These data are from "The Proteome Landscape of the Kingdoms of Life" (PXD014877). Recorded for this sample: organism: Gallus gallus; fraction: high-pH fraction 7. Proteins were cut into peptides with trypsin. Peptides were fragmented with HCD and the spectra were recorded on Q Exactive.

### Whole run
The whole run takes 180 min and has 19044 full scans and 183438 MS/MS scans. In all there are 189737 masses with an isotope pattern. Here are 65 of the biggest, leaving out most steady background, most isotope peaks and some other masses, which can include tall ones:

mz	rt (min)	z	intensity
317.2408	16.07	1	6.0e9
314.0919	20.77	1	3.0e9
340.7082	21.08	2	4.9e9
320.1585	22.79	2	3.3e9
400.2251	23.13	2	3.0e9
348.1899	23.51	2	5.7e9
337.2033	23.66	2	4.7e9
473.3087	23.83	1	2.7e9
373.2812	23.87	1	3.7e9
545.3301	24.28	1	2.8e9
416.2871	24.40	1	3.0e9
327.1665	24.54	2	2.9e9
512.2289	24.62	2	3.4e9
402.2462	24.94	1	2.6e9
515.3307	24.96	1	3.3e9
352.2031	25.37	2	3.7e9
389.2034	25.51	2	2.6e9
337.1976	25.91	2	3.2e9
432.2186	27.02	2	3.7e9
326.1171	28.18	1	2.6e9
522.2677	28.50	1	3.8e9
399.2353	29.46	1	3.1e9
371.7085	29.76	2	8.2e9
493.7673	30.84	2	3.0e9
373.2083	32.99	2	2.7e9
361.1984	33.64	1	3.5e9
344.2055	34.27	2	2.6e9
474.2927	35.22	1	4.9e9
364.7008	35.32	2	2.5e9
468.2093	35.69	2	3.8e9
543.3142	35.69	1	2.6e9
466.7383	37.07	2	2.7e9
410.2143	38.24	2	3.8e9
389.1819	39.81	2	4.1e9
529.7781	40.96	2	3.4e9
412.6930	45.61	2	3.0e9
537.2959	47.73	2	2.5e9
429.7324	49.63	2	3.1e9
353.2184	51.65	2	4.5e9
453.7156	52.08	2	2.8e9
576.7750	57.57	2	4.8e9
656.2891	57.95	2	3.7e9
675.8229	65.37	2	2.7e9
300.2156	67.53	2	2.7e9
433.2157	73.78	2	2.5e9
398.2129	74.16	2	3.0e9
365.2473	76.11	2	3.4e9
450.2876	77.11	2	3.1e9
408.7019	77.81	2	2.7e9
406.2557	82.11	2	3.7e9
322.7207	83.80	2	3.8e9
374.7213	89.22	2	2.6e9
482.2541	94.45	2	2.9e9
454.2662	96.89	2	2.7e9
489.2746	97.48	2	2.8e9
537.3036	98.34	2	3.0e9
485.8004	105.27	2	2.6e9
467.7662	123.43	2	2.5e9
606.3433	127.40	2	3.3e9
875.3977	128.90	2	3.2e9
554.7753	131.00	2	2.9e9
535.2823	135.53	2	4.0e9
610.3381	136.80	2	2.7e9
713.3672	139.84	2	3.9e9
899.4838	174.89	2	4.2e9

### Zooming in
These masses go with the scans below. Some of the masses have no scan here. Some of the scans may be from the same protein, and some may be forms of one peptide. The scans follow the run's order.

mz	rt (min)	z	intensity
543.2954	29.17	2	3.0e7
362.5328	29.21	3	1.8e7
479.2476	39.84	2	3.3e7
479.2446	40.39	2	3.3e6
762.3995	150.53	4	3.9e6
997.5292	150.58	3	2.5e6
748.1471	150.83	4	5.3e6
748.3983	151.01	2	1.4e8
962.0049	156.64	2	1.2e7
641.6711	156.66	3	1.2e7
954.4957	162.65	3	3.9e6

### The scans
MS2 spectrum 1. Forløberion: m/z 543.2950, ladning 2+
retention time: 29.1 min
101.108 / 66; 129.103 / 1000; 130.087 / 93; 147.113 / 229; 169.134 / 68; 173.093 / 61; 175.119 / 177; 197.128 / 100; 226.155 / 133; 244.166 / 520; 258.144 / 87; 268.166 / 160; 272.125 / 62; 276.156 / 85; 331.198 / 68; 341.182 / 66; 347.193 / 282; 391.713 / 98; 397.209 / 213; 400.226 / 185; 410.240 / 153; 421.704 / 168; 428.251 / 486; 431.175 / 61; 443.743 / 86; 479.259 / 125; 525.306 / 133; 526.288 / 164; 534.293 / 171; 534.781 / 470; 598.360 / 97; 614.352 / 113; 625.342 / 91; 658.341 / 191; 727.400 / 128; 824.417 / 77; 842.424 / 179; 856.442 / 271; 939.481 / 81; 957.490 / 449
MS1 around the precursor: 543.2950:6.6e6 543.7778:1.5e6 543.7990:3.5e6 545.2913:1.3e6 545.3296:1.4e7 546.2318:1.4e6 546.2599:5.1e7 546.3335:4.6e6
Interpretation: KTEEAVPSPK
How sure: 0.99
Runners-up: none in contention
Fragment annotation:
101.108 / 66 (a1); 129.103 / 1000 (y1-H2O); 130.087 / 93 (y1-NH3); 147.113 / 229 (y1); 169.134 / 68 (int(VP-CO)); 173.093 / 61 (?); 175.119 / 177 (?); 197.128 / 100 (int(VP)); 226.155 / 133 (y2-H2O); 244.166 / 520 (y2); 258.144 / 87 (?); 268.166 / 160 (int(AVP)); 272.125 / 62 (?); 276.156 / 85 (?); 331.198 / 68 (y3); 341.182 / 66 (b3-H2O); 347.193 / 282 (?); 391.713 / 98 (?); 397.209 / 213 (int(EAVP)); 400.226 / 185 (?); 410.240 / 153 (y4-H2O); 421.704 / 168 (?); 428.251 / 486 (y4); 431.175 / 61 (int(TEEA)); 443.743 / 86 (?); 479.259 / 125 (?); 525.306 / 133 (?); 526.288 / 164 (?); 534.293 / 171 (prec-H2O^2); 534.781 / 470 (prec-NH3^2); 598.360 / 97 (y6); 614.352 / 113 (?); 625.342 / 91 (?); 658.341 / 191 (b6); 727.400 / 128 (y7); 824.417 / 77 (b8-H2O); 842.424 / 179 (b8); 856.442 / 271 (y8); 939.481 / 81 (b9); 957.490 / 449 (y9)

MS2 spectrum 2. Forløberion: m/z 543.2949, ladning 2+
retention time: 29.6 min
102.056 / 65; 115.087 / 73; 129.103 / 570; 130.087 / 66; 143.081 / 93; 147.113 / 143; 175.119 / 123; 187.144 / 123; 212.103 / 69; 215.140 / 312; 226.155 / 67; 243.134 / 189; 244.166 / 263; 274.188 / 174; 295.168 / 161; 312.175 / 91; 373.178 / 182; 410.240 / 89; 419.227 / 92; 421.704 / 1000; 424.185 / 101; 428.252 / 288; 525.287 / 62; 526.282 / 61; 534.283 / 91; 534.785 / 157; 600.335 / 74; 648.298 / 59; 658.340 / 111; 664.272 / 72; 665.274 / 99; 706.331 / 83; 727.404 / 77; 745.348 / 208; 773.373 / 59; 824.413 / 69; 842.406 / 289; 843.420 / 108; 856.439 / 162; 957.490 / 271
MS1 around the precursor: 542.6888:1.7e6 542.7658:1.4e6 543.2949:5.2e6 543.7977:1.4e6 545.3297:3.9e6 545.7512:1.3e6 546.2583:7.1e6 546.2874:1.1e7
Same precursor as scan 1. Shared peaks include scan 1's b6, y1, y2, y4, y7, y8 and y9.
Interpretation: KTEEAVPSPK
How sure: 0.99
Runners-up: none in contention
Fragment annotation:
102.056 / 65 (immonium E); 115.087 / 73 (?); 129.103 / 570 (y1-H2O); 130.087 / 66 (y1-NH3); 143.081 / 93 (?); 147.113 / 143 (y1); 175.119 / 123 (?); 187.144 / 123 (?); 212.103 / 69 (?); 215.140 / 312 (?); 226.155 / 67 (y2-H2O); 243.134 / 189 (?); 244.166 / 263 (y2); 274.188 / 174 (?); 295.168 / 161 (?); 312.175 / 91 (?); 373.178 / 182 (?); 410.240 / 89 (y4-H2O); 419.227 / 92 (?); 421.704 / 1000 (?); 424.185 / 101 (?); 428.252 / 288 (y4); 525.287 / 62 (?); 526.282 / 61 (?); 534.283 / 91 (?); 534.785 / 157 (prec-NH3^2); 600.335 / 74 (?); 648.298 / 59 (?); 658.340 / 111 (b6); 664.272 / 72 (?); 665.274 / 99 (?); 706.331 / 83 (?); 727.404 / 77 (y7); 745.348 / 208 (?); 773.373 / 59 (?); 824.413 / 69 (b8-H2O); 842.406 / 289 (?); 843.420 / 108 (?); 856.439 / 162 (y8); 957.490 / 271 (y9)

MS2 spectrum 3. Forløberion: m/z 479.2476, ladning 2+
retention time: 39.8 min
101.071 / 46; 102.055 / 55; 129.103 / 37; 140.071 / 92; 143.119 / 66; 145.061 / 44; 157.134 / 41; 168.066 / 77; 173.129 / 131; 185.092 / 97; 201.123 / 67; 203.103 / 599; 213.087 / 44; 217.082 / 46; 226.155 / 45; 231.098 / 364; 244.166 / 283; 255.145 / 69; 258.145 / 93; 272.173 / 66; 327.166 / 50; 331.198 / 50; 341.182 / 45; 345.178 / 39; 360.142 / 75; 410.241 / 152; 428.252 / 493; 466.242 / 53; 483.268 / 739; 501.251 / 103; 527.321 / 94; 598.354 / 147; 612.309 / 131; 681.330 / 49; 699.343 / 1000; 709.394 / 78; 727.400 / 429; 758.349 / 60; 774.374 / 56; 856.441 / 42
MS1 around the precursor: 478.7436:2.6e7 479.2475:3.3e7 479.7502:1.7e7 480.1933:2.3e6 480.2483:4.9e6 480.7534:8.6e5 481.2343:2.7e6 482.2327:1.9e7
Against scan 2, the neutral mass is about 128.09 Da lighter. Shared peaks include scan 2's y2, y4, y7 and y8.
Interpretation: TEEAVPSPK
How sure: 0.99
Runners-up: none in contention
Fragment annotation:
101.071 / 46 (?); 102.055 / 55 (immonium E); 129.103 / 37 (y1-H2O); 140.071 / 92 (?); 143.119 / 66 (?); 145.061 / 44 (?); 157.134 / 41 (?); 168.066 / 77 (?); 173.129 / 131 (?); 185.092 / 97 (int(PS)); 201.123 / 67 (?); 203.103 / 599 (a2); 213.087 / 44 (b2-H2O); 217.082 / 46 (?); 226.155 / 45 (y2-H2O); 231.098 / 364 (b2); 244.166 / 283 (y2); 255.145 / 69 (?); 258.145 / 93 (?); 272.173 / 66 (?); 327.166 / 50 (?); 331.198 / 50 (y3); 341.182 / 45 (?); 345.178 / 39 (?); 360.142 / 75 (b3); 410.241 / 152 (y4-H2O); 428.252 / 493 (y4); 466.242 / 53 (?); 483.268 / 739 (?); 501.251 / 103 (?); 527.321 / 94 (y5); 598.354 / 147 (y6); 612.309 / 131 (?); 681.330 / 49 (?); 699.343 / 1000 (?); 709.394 / 78 (y7-H2O); 727.400 / 429 (y7); 758.349 / 60 (?); 774.374 / 56 (?); 856.441 / 42 (y8)

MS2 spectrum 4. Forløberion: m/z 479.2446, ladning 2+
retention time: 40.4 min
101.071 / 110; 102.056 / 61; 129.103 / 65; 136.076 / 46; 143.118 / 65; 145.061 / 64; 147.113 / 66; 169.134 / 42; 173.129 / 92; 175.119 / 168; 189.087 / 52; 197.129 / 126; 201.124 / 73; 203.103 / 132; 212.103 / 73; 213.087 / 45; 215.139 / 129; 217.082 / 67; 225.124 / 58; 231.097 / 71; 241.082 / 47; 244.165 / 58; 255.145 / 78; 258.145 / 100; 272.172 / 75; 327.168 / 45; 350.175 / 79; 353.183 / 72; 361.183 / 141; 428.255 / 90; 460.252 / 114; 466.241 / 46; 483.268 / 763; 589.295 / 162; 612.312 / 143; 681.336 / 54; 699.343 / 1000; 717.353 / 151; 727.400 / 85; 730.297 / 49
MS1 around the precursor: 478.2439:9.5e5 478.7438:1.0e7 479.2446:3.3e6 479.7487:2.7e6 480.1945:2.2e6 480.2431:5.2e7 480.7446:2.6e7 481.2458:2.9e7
The same precursor as scan 3. Shared peaks include that scan's b2, y2, y4 and y7.
Interpretation: TEEAVPSPK
How sure: 0.60
Runners-up: none in contention
Fragment annotation:
101.071 / 110 (?); 102.056 / 61 (immonium E); 129.103 / 65 (y1-H2O); 136.076 / 46 (?); 143.118 / 65 (?); 145.061 / 64 (?); 147.113 / 66 (y1); 169.134 / 42 (?); 173.129 / 92 (?); 175.119 / 168 (?); 189.087 / 52 (?); 197.129 / 126 (?); 201.124 / 73 (?); 203.103 / 132 (a2); 212.103 / 73 (?); 213.087 / 45 (b2-H2O); 215.139 / 129 (?); 217.082 / 67 (?); 225.124 / 58 (?); 231.097 / 71 (b2); 241.082 / 47 (?); 244.165 / 58 (y2); 255.145 / 78 (?); 258.145 / 100 (?); 272.172 / 75 (?); 327.168 / 45 (?); 350.175 / 79 (?); 353.183 / 72 (?); 361.183 / 141 (?); 428.255 / 90 (y4); 460.252 / 114 (?); 466.241 / 46 (?); 483.268 / 763 (?); 589.295 / 162 (?); 612.312 / 143 (?); 681.336 / 54 (?); 699.343 / 1000 (?); 717.353 / 151 (?); 727.400 / 85 (y7); 730.297 / 49 (?)

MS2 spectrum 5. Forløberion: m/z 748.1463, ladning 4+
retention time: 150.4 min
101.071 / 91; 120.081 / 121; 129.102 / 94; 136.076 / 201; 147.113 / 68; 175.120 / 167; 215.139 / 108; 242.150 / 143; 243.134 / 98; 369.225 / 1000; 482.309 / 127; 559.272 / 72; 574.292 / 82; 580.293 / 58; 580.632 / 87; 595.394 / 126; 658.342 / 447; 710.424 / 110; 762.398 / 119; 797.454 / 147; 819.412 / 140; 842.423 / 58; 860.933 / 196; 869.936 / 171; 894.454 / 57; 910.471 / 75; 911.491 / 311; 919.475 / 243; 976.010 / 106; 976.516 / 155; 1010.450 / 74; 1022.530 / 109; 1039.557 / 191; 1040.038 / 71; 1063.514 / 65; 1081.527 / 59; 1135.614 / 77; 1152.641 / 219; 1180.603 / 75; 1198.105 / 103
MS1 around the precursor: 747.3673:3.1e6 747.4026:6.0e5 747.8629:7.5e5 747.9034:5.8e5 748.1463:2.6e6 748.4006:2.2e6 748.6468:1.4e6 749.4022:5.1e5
Interpretation: KTEEAVPSPKPEVMNTVLQNSDLLPPR
How sure: 0.99
Runners-up: none in contention
Fragment annotation:
101.071 / 91 (immonium Q); 120.081 / 121 (?); 129.102 / 94 (?); 136.076 / 201 (?); 147.113 / 68 (?); 175.120 / 167 (y1); 215.139 / 108 (?); 242.150 / 143 (int(LQ)); 243.134 / 98 (?); 369.225 / 1000 (y3); 482.309 / 127 (y4); 559.272 / 72 (b5); 574.292 / 82 (?); 580.293 / 58 (b16^3); 580.632 / 87 (b16^3+i); 595.394 / 126 (y5); 658.342 / 447 (b6); 710.424 / 110 (y6); 762.398 / 119 (b14^2); 797.454 / 147 (y7); 819.412 / 140 (b15^2); 842.423 / 58 (b8); 860.933 / 196 (b16-H2O^2); 869.936 / 171 (b16^2); 894.454 / 57 (y8-NH3); 910.471 / 75 (b17-H2O^2); 911.491 / 311 (y8); 919.475 / 243 (b17^2); 976.010 / 106 (b18^2); 976.516 / 155 (b18^2+i); 1010.450 / 74 (?); 1022.530 / 109 (y9-NH3); 1039.557 / 191 (y9); 1040.038 / 71 (b19^2); 1063.514 / 65 (?); 1081.527 / 59 (?); 1135.614 / 77 (y10-NH3); 1152.641 / 219 (y10); 1180.603 / 75 (?); 1198.105 / 103 (b22^2)

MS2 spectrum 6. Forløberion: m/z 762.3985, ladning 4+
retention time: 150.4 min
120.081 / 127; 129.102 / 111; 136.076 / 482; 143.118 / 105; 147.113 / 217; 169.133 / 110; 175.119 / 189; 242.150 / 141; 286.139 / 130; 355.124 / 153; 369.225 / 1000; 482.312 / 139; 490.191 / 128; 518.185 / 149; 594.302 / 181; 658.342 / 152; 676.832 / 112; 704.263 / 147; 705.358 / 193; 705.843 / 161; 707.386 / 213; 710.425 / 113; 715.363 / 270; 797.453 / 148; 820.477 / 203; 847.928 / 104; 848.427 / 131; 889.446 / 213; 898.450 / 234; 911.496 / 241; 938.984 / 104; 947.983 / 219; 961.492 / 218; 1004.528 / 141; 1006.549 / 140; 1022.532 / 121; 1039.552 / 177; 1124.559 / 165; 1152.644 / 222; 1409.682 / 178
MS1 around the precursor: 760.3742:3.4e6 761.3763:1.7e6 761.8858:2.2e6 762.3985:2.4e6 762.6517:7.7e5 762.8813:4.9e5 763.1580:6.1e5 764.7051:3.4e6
Interpretation: KTEEAVPSPK(cam)PEVMNTVLQNSDLLPPR
How sure: 0.25
Runners-up: none in contention
Fragment annotation:
120.081 / 127 (?); 129.102 / 111 (?); 136.076 / 482 (?); 143.118 / 105 (?); 147.113 / 217 (?); 169.133 / 110 (?); 175.119 / 189 (y1); 242.150 / 141 (int(LQ)); 286.139 / 130 (?); 355.124 / 153 (?); 369.225 / 1000 (y3); 482.312 / 139 (y4); 490.191 / 128 (?); 518.185 / 149 (?); 594.302 / 181 (?); 658.342 / 152 (b6); 676.832 / 112 (?); 704.263 / 147 (?); 705.358 / 193 (?); 705.843 / 161 (?); 707.386 / 213 (?); 710.425 / 113 (y6); 715.363 / 270 (?); 797.453 / 148 (y7); 820.477 / 203 (?); 847.928 / 104 (b15^2); 848.427 / 131 (b15^2+i); 889.446 / 213 (b16-H2O^2); 898.450 / 234 (b16^2); 911.496 / 241 (y8); 938.984 / 104 (b17-H2O^2); 947.983 / 219 (b17^2); 961.492 / 218 (?); 1004.528 / 141 (b18^2); 1006.549 / 140 (?); 1022.532 / 121 (y9-NH3); 1039.552 / 177 (y9); 1124.559 / 165 (?); 1152.644 / 222 (y10); 1409.682 / 178 (?)

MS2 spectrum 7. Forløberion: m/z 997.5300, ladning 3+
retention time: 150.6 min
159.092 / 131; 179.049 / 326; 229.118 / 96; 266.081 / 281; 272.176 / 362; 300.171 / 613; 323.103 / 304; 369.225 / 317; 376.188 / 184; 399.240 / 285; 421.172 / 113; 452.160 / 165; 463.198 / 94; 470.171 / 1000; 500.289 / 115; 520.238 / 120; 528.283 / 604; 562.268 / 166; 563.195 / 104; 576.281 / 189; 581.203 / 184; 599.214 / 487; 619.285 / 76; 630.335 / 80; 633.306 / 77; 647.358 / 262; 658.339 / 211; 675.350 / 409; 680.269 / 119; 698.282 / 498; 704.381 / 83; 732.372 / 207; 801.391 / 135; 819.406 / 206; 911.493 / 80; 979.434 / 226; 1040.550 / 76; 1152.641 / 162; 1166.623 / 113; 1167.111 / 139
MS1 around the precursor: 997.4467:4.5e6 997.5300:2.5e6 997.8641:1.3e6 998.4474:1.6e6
Interpretation: KTEEAVPSPKPEVMNTVLQNSDLLPPR picked at isotope +1
How sure: 0.60
Runners-up: none in contention
Fragment annotation:
159.092 / 131 (?); 179.049 / 326 (?); 229.118 / 96 (?); 266.081 / 281 (?); 272.176 / 362 (y2); 300.171 / 613 (?); 323.103 / 304 (?); 369.225 / 317 (y3); 376.188 / 184 (?); 399.240 / 285 (?); 421.172 / 113 (?); 452.160 / 165 (?); 463.198 / 94 (?); 470.171 / 1000 (?); 500.289 / 115 (?); 520.238 / 120 (?); 528.283 / 604 (?); 562.268 / 166 (?); 563.195 / 104 (?); 576.281 / 189 (?); 581.203 / 184 (?); 599.214 / 487 (?); 619.285 / 76 (?); 630.335 / 80 (?); 633.306 / 77 (?); 647.358 / 262 (?); 658.339 / 211 (b6); 675.350 / 409 (?); 680.269 / 119 (?); 698.282 / 498 (?); 704.381 / 83 (?); 732.372 / 207 (?); 801.391 / 135 (?); 819.406 / 206 (b15^2); 911.493 / 80 (y8); 979.434 / 226 (?); 1040.550 / 76 (?); 1152.641 / 162 (y10); 1166.623 / 113 (y21^2); 1167.111 / 139 (?)

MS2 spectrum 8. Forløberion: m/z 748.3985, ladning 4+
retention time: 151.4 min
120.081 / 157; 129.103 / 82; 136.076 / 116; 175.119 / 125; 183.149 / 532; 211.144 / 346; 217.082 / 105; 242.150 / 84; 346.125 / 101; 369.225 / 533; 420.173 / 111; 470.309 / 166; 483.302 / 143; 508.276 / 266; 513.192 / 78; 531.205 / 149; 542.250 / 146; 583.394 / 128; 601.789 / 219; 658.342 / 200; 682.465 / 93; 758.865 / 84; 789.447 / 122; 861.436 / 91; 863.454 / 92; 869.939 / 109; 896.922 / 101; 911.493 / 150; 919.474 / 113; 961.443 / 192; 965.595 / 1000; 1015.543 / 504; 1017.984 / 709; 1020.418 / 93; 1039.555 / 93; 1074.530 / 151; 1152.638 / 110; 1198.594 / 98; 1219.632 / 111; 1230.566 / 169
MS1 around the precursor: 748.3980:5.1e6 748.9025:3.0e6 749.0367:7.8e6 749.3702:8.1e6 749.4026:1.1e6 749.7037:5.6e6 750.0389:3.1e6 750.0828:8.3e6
Interpretation: KTEEAVPSPKPEVMNTVLQNSDLLPPR picked at isotope +1
How sure: 0.90
Runners-up: none in contention
Fragment annotation:
120.081 / 157 (?); 129.103 / 82 (?); 136.076 / 116 (?); 175.119 / 125 (y1); 183.149 / 532 (?); 211.144 / 346 (?); 217.082 / 105 (?); 242.150 / 84 (?); 346.125 / 101 (?); 369.225 / 533 (y3); 420.173 / 111 (?); 470.309 / 166 (?); 483.302 / 143 (?); 508.276 / 266 (?); 513.192 / 78 (?); 531.205 / 149 (?); 542.250 / 146 (b5-NH3); 583.394 / 128 (?); 601.789 / 219 (?); 658.342 / 200 (b6); 682.465 / 93 (?); 758.865 / 84 (?); 789.447 / 122 (?); 861.436 / 91 (?); 863.454 / 92 (?); 869.939 / 109 (b16^2); 896.922 / 101 (?); 911.493 / 150 (y8); 919.474 / 113 (b17^2); 961.443 / 192 (?); 965.595 / 1000 (?); 1015.543 / 504 (?); 1017.984 / 709 (?); 1020.418 / 93 (?); 1039.555 / 93 (y9); 1074.530 / 151 (?); 1152.638 / 110 (y10); 1198.594 / 98 (?); 1219.632 / 111 (?); 1230.566 / 169 (?)

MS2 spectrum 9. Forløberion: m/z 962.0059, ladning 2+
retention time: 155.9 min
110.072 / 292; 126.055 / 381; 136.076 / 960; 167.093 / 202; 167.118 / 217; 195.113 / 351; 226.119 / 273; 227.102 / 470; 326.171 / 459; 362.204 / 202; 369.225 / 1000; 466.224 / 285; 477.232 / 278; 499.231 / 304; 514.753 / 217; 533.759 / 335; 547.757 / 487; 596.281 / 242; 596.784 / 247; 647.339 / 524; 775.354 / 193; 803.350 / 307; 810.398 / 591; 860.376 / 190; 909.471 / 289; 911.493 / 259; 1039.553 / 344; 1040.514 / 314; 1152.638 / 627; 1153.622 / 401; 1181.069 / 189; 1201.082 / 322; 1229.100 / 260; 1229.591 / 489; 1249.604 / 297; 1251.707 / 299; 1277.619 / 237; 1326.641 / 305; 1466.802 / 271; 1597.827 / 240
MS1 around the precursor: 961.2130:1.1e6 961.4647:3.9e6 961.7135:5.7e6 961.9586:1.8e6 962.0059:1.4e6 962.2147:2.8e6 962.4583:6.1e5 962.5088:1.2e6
Compared with scan 5, the neutral mass is about 1066.56 Da lighter. Shared peaks include that scan's y3, y8, y9 and y10.
Interpretation: PEVMNTVLQNSDLLPPR
How sure: 0.99
Runners-up: none in contention
Fragment annotation:
110.072 / 292 (?); 126.055 / 381 (?); 136.076 / 960 (?); 167.093 / 202 (?); 167.118 / 217 (?); 195.113 / 351 (?); 226.119 / 273 (?); 227.102 / 470 (b2); 326.171 / 459 (b3); 362.204 / 202 (?); 369.225 / 1000 (y3); 466.224 / 285 (?); 477.232 / 278 (?); 499.231 / 304 (?); 514.753 / 217 (?); 533.759 / 335 (?); 547.757 / 487 (?); 596.281 / 242 (?); 596.784 / 247 (?); 647.339 / 524 (?); 775.354 / 193 (?); 803.350 / 307 (?); 810.398 / 591 (?); 860.376 / 190 (?); 909.471 / 289 (?); 911.493 / 259 (y8); 1039.553 / 344 (y9); 1040.514 / 314 (?); 1152.638 / 627 (y10); 1153.622 / 401 (?); 1181.069 / 189 (?); 1201.082 / 322 (?); 1229.100 / 260 (?); 1229.591 / 489 (?); 1249.604 / 297 (?); 1251.707 / 299 (y11); 1277.619 / 237 (?); 1326.641 / 305 (?); 1466.802 / 271 (y13); 1597.827 / 240 (y14)

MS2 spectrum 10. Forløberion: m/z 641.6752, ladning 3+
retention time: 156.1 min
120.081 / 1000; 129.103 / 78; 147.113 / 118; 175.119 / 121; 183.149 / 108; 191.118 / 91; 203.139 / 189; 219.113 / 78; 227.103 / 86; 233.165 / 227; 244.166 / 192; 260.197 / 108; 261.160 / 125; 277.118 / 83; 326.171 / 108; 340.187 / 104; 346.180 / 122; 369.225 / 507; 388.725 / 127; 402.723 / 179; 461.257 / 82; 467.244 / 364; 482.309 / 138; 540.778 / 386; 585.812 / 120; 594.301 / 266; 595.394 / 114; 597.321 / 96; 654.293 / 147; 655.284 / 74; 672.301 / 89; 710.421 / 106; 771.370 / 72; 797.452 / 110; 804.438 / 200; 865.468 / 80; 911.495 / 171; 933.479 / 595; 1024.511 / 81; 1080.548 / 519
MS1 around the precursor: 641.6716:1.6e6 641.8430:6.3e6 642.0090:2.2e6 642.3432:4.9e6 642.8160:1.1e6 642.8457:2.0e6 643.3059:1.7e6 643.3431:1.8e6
The same neutral mass as scan 9, at another charge and at about the same time. The peaks in common include that scan's b2, b3, y3 and y8.
Interpretation: PEVMNTVLQNSDLLPPR
How sure: 0.90
Runners-up: none in contention
Fragment annotation:
120.081 / 1000 (?); 129.103 / 78 (?); 147.113 / 118 (?); 175.119 / 121 (y1); 183.149 / 108 (?); 191.118 / 91 (?); 203.139 / 189 (?); 219.113 / 78 (?); 227.103 / 86 (b2); 233.165 / 227 (?); 244.166 / 192 (?); 260.197 / 108 (?); 261.160 / 125 (?); 277.118 / 83 (?); 326.171 / 108 (b3); 340.187 / 104 (?); 346.180 / 122 (?); 369.225 / 507 (y3); 388.725 / 127 (?); 402.723 / 179 (?); 461.257 / 82 (?); 467.244 / 364 (?); 482.309 / 138 (y4); 540.778 / 386 (?); 585.812 / 120 (?); 594.301 / 266 (?); 595.394 / 114 (y5); 597.321 / 96 (?); 654.293 / 147 (b6-H2O); 655.284 / 74 (?); 672.301 / 89 (b6); 710.421 / 106 (y6); 771.370 / 72 (b7); 797.452 / 110 (y7); 804.438 / 200 (?); 865.468 / 80 (?); 911.495 / 171 (y8); 933.479 / 595 (?); 1024.511 / 81 (?); 1080.548 / 519 (?)

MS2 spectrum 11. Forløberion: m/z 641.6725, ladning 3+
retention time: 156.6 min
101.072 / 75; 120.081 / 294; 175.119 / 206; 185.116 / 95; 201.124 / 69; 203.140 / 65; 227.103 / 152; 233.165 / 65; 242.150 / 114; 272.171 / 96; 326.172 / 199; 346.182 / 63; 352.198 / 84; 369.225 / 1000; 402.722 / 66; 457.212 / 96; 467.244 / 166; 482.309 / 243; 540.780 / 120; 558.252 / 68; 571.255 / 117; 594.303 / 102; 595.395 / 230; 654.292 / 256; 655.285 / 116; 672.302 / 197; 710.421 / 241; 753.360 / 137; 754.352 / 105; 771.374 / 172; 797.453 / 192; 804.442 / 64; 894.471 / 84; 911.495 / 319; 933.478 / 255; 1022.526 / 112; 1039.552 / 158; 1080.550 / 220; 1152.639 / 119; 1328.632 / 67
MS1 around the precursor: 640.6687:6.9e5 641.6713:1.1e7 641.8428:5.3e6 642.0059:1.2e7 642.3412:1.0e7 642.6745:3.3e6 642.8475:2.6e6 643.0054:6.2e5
Same neutral mass as scan 9, at another charge. The peaks in common include that scan's b2, b3, y3, y8, y9 and y10.
Interpretation: PEVMNTVLQNSDLLPPR
How sure: 0.99
Runners-up: none in contention
Fragment annotation:
101.072 / 75 (immonium Q); 120.081 / 294 (?); 175.119 / 206 (y1); 185.116 / 95 (y3^2); 201.124 / 69 (int(TV)); 203.140 / 65 (?); 227.103 / 152 (b2); 233.165 / 65 (?); 242.150 / 114 (int(LQ)); 272.171 / 96 (y2); 326.172 / 199 (b3); 346.182 / 63 (?); 352.198 / 84 (y3-NH3); 369.225 / 1000 (y3); 402.722 / 66 (?); 457.212 / 96 (b4); 467.244 / 166 (?); 482.309 / 243 (y4); 540.780 / 120 (?); 558.252 / 68 (?); 571.255 / 117 (b5); 594.303 / 102 (?); 595.395 / 230 (y5); 654.292 / 256 (b6-H2O); 655.285 / 116 (?); 672.302 / 197 (b6); 710.421 / 241 (y6); 753.360 / 137 (b7-H2O); 754.352 / 105 (b7-NH3); 771.374 / 172 (b7); 797.453 / 192 (y7); 804.442 / 64 (?); 894.471 / 84 (y8-NH3); 911.495 / 319 (y8); 933.478 / 255 (?); 1022.526 / 112 (y9-NH3); 1039.552 / 158 (y9); 1080.550 / 220 (?); 1152.639 / 119 (y10); 1328.632 / 67 (?)

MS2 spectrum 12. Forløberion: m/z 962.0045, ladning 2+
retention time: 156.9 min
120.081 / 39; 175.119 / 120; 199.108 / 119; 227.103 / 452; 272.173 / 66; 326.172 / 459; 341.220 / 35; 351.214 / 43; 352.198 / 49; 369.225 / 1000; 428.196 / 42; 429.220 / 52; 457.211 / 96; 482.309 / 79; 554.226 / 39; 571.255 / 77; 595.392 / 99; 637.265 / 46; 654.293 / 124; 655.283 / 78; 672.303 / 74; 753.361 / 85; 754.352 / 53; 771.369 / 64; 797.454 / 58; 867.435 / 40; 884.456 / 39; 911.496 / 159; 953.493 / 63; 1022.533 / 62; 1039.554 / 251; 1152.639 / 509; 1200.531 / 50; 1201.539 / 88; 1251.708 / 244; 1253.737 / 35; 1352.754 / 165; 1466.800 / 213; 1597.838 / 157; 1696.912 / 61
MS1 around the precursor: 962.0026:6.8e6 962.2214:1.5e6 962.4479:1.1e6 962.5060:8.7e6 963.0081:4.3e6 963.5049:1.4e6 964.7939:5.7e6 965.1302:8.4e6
The same neutral mass as scan 11, in a different charge state and at about the same time. Recurring here: scan 11's y2, y3, y4, y5, y7, y8, y9 and y10.
Interpretation: PEVMNTVLQNSDLLPPR
How sure: 0.99
Runners-up: none in contention
Fragment annotation:
120.081 / 39 (?); 175.119 / 120 (y1); 199.108 / 119 (a2); 227.103 / 452 (b2); 272.173 / 66 (y2); 326.172 / 459 (b3); 341.220 / 35 (int(VLQ)); 351.214 / 43 (y3-H2O); 352.198 / 49 (y3-NH3); 369.225 / 1000 (y3); 428.196 / 42 (?); 429.220 / 52 (a4); 457.211 / 96 (b4); 482.309 / 79 (y4); 554.226 / 39 (b5-NH3); 571.255 / 77 (b5); 595.392 / 99 (y5); 637.265 / 46 (?); 654.293 / 124 (b6-H2O); 655.283 / 78 (b6-NH3); 672.303 / 74 (b6); 753.361 / 85 (b7-H2O); 754.352 / 53 (b7-NH3); 771.369 / 64 (b7); 797.454 / 58 (y7); 867.435 / 40 (b8-NH3); 884.456 / 39 (b8); 911.496 / 159 (y8); 953.493 / 63 (prec-NH3^2); 1022.533 / 62 (y9-NH3); 1039.554 / 251 (y9); 1152.639 / 509 (y10); 1200.531 / 50 (?); 1201.539 / 88 (?); 1251.708 / 244 (y11); 1253.737 / 35 (?); 1352.754 / 165 (y12); 1466.800 / 213 (y13); 1597.838 / 157 (y14); 1696.912 / 61 (y15)

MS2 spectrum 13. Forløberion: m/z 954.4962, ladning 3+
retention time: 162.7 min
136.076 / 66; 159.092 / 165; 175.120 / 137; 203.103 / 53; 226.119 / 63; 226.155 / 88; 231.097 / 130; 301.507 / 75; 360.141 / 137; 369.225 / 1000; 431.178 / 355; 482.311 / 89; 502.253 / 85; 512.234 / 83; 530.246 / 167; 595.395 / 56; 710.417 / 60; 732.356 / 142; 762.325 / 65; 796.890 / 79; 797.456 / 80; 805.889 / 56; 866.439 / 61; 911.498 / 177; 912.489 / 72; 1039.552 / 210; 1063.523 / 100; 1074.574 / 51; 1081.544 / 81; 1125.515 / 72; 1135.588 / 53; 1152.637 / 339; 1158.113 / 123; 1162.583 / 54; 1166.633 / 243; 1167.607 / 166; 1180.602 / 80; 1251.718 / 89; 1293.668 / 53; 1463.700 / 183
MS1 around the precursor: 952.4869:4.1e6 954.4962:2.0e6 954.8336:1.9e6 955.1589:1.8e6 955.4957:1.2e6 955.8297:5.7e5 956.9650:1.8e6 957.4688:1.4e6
Against scan 5, this peptide measures about 128.09 Da lighter. Shared peaks include that scan's y3, y4, y5, y6, y7, y8, y9 and y10. Moved by the same mass, divided by the ion's charge: that scan's b5 to 431.18 (b4 here), b6 to 530.25 (b5 here), b16^2 to 805.89 (b15^2 here).
Interpretation: TEEAVPSPKPEVMNTVLQNSDLLPPR
How sure: 0.99
Runners-up: none in contention
Fragment annotation:
136.076 / 66 (?); 159.092 / 165 (?); 175.120 / 137 (y1); 203.103 / 53 (a2); 226.119 / 63 (?); 226.155 / 88 (int(PK)); 231.097 / 130 (b2); 301.507 / 75 (?); 360.141 / 137 (b3); 369.225 / 1000 (y3); 431.178 / 355 (b4); 482.311 / 89 (y4); 502.253 / 85 (a5); 512.234 / 83 (b5-H2O); 530.246 / 167 (b5); 595.395 / 56 (y5); 710.417 / 60 (y6); 732.356 / 142 (?); 762.325 / 65 (?); 796.890 / 79 (b15-H2O^2); 797.456 / 80 (y7); 805.889 / 56 (b15^2); 866.439 / 61 (?); 911.498 / 177 (y8); 912.489 / 72 (?); 1039.552 / 210 (y9); 1063.523 / 100 (?); 1074.574 / 51 (y19^2); 1081.544 / 81 (?); 1125.515 / 72 (?); 1135.588 / 53 (?); 1152.637 / 339 (y10); 1158.113 / 123 (y21-NH3^2); 1162.583 / 54 (?); 1166.633 / 243 (y21^2); 1167.607 / 166 (?); 1180.602 / 80 (?); 1251.718 / 89 (y11); 1293.668 / 53 (?); 1463.700 / 183 (?)

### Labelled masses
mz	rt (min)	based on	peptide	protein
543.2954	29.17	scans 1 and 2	KTEEAVPSPK	COPB2
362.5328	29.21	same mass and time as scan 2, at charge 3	KTEEAVPSPK	COPB2
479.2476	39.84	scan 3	TEEAVPSPK	COPB2
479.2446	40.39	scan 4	TEEAVPSPK (uncertain)	COPB2, if the peptide is right
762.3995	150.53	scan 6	KTEEAVPSPK(cam)PEVMNTVLQNSDLLPPR (only a guess)	COPB2, if the peptide is right
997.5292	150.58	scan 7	KTEEAVPSPKPEVMNTVLQNSDLLPPR picked at isotope +1 (uncertain)	COPB2, if the peptide is right
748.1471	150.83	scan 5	KTEEAVPSPKPEVMNTVLQNSDLLPPR	COPB2
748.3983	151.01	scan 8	KTEEAVPSPKPEVMNTVLQNSDLLPPR picked at isotope +1	COPB2
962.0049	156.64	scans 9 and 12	PEVMNTVLQNSDLLPPR	COPB2
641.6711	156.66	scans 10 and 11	PEVMNTVLQNSDLLPPR	COPB2
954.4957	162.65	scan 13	TEEAVPSPKPEVMNTVLQNSDLLPPR	COPB2

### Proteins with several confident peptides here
- Scans 1, 2, 3, 5, 8, 9, 10, 11, 12 and 13: 5 peptides of Coatomer subunit beta' (COPB2, A0A8V1A960). These scans cover residues 865-891 of its 925 residues. Scans 4, 6 and 7 may belong here too.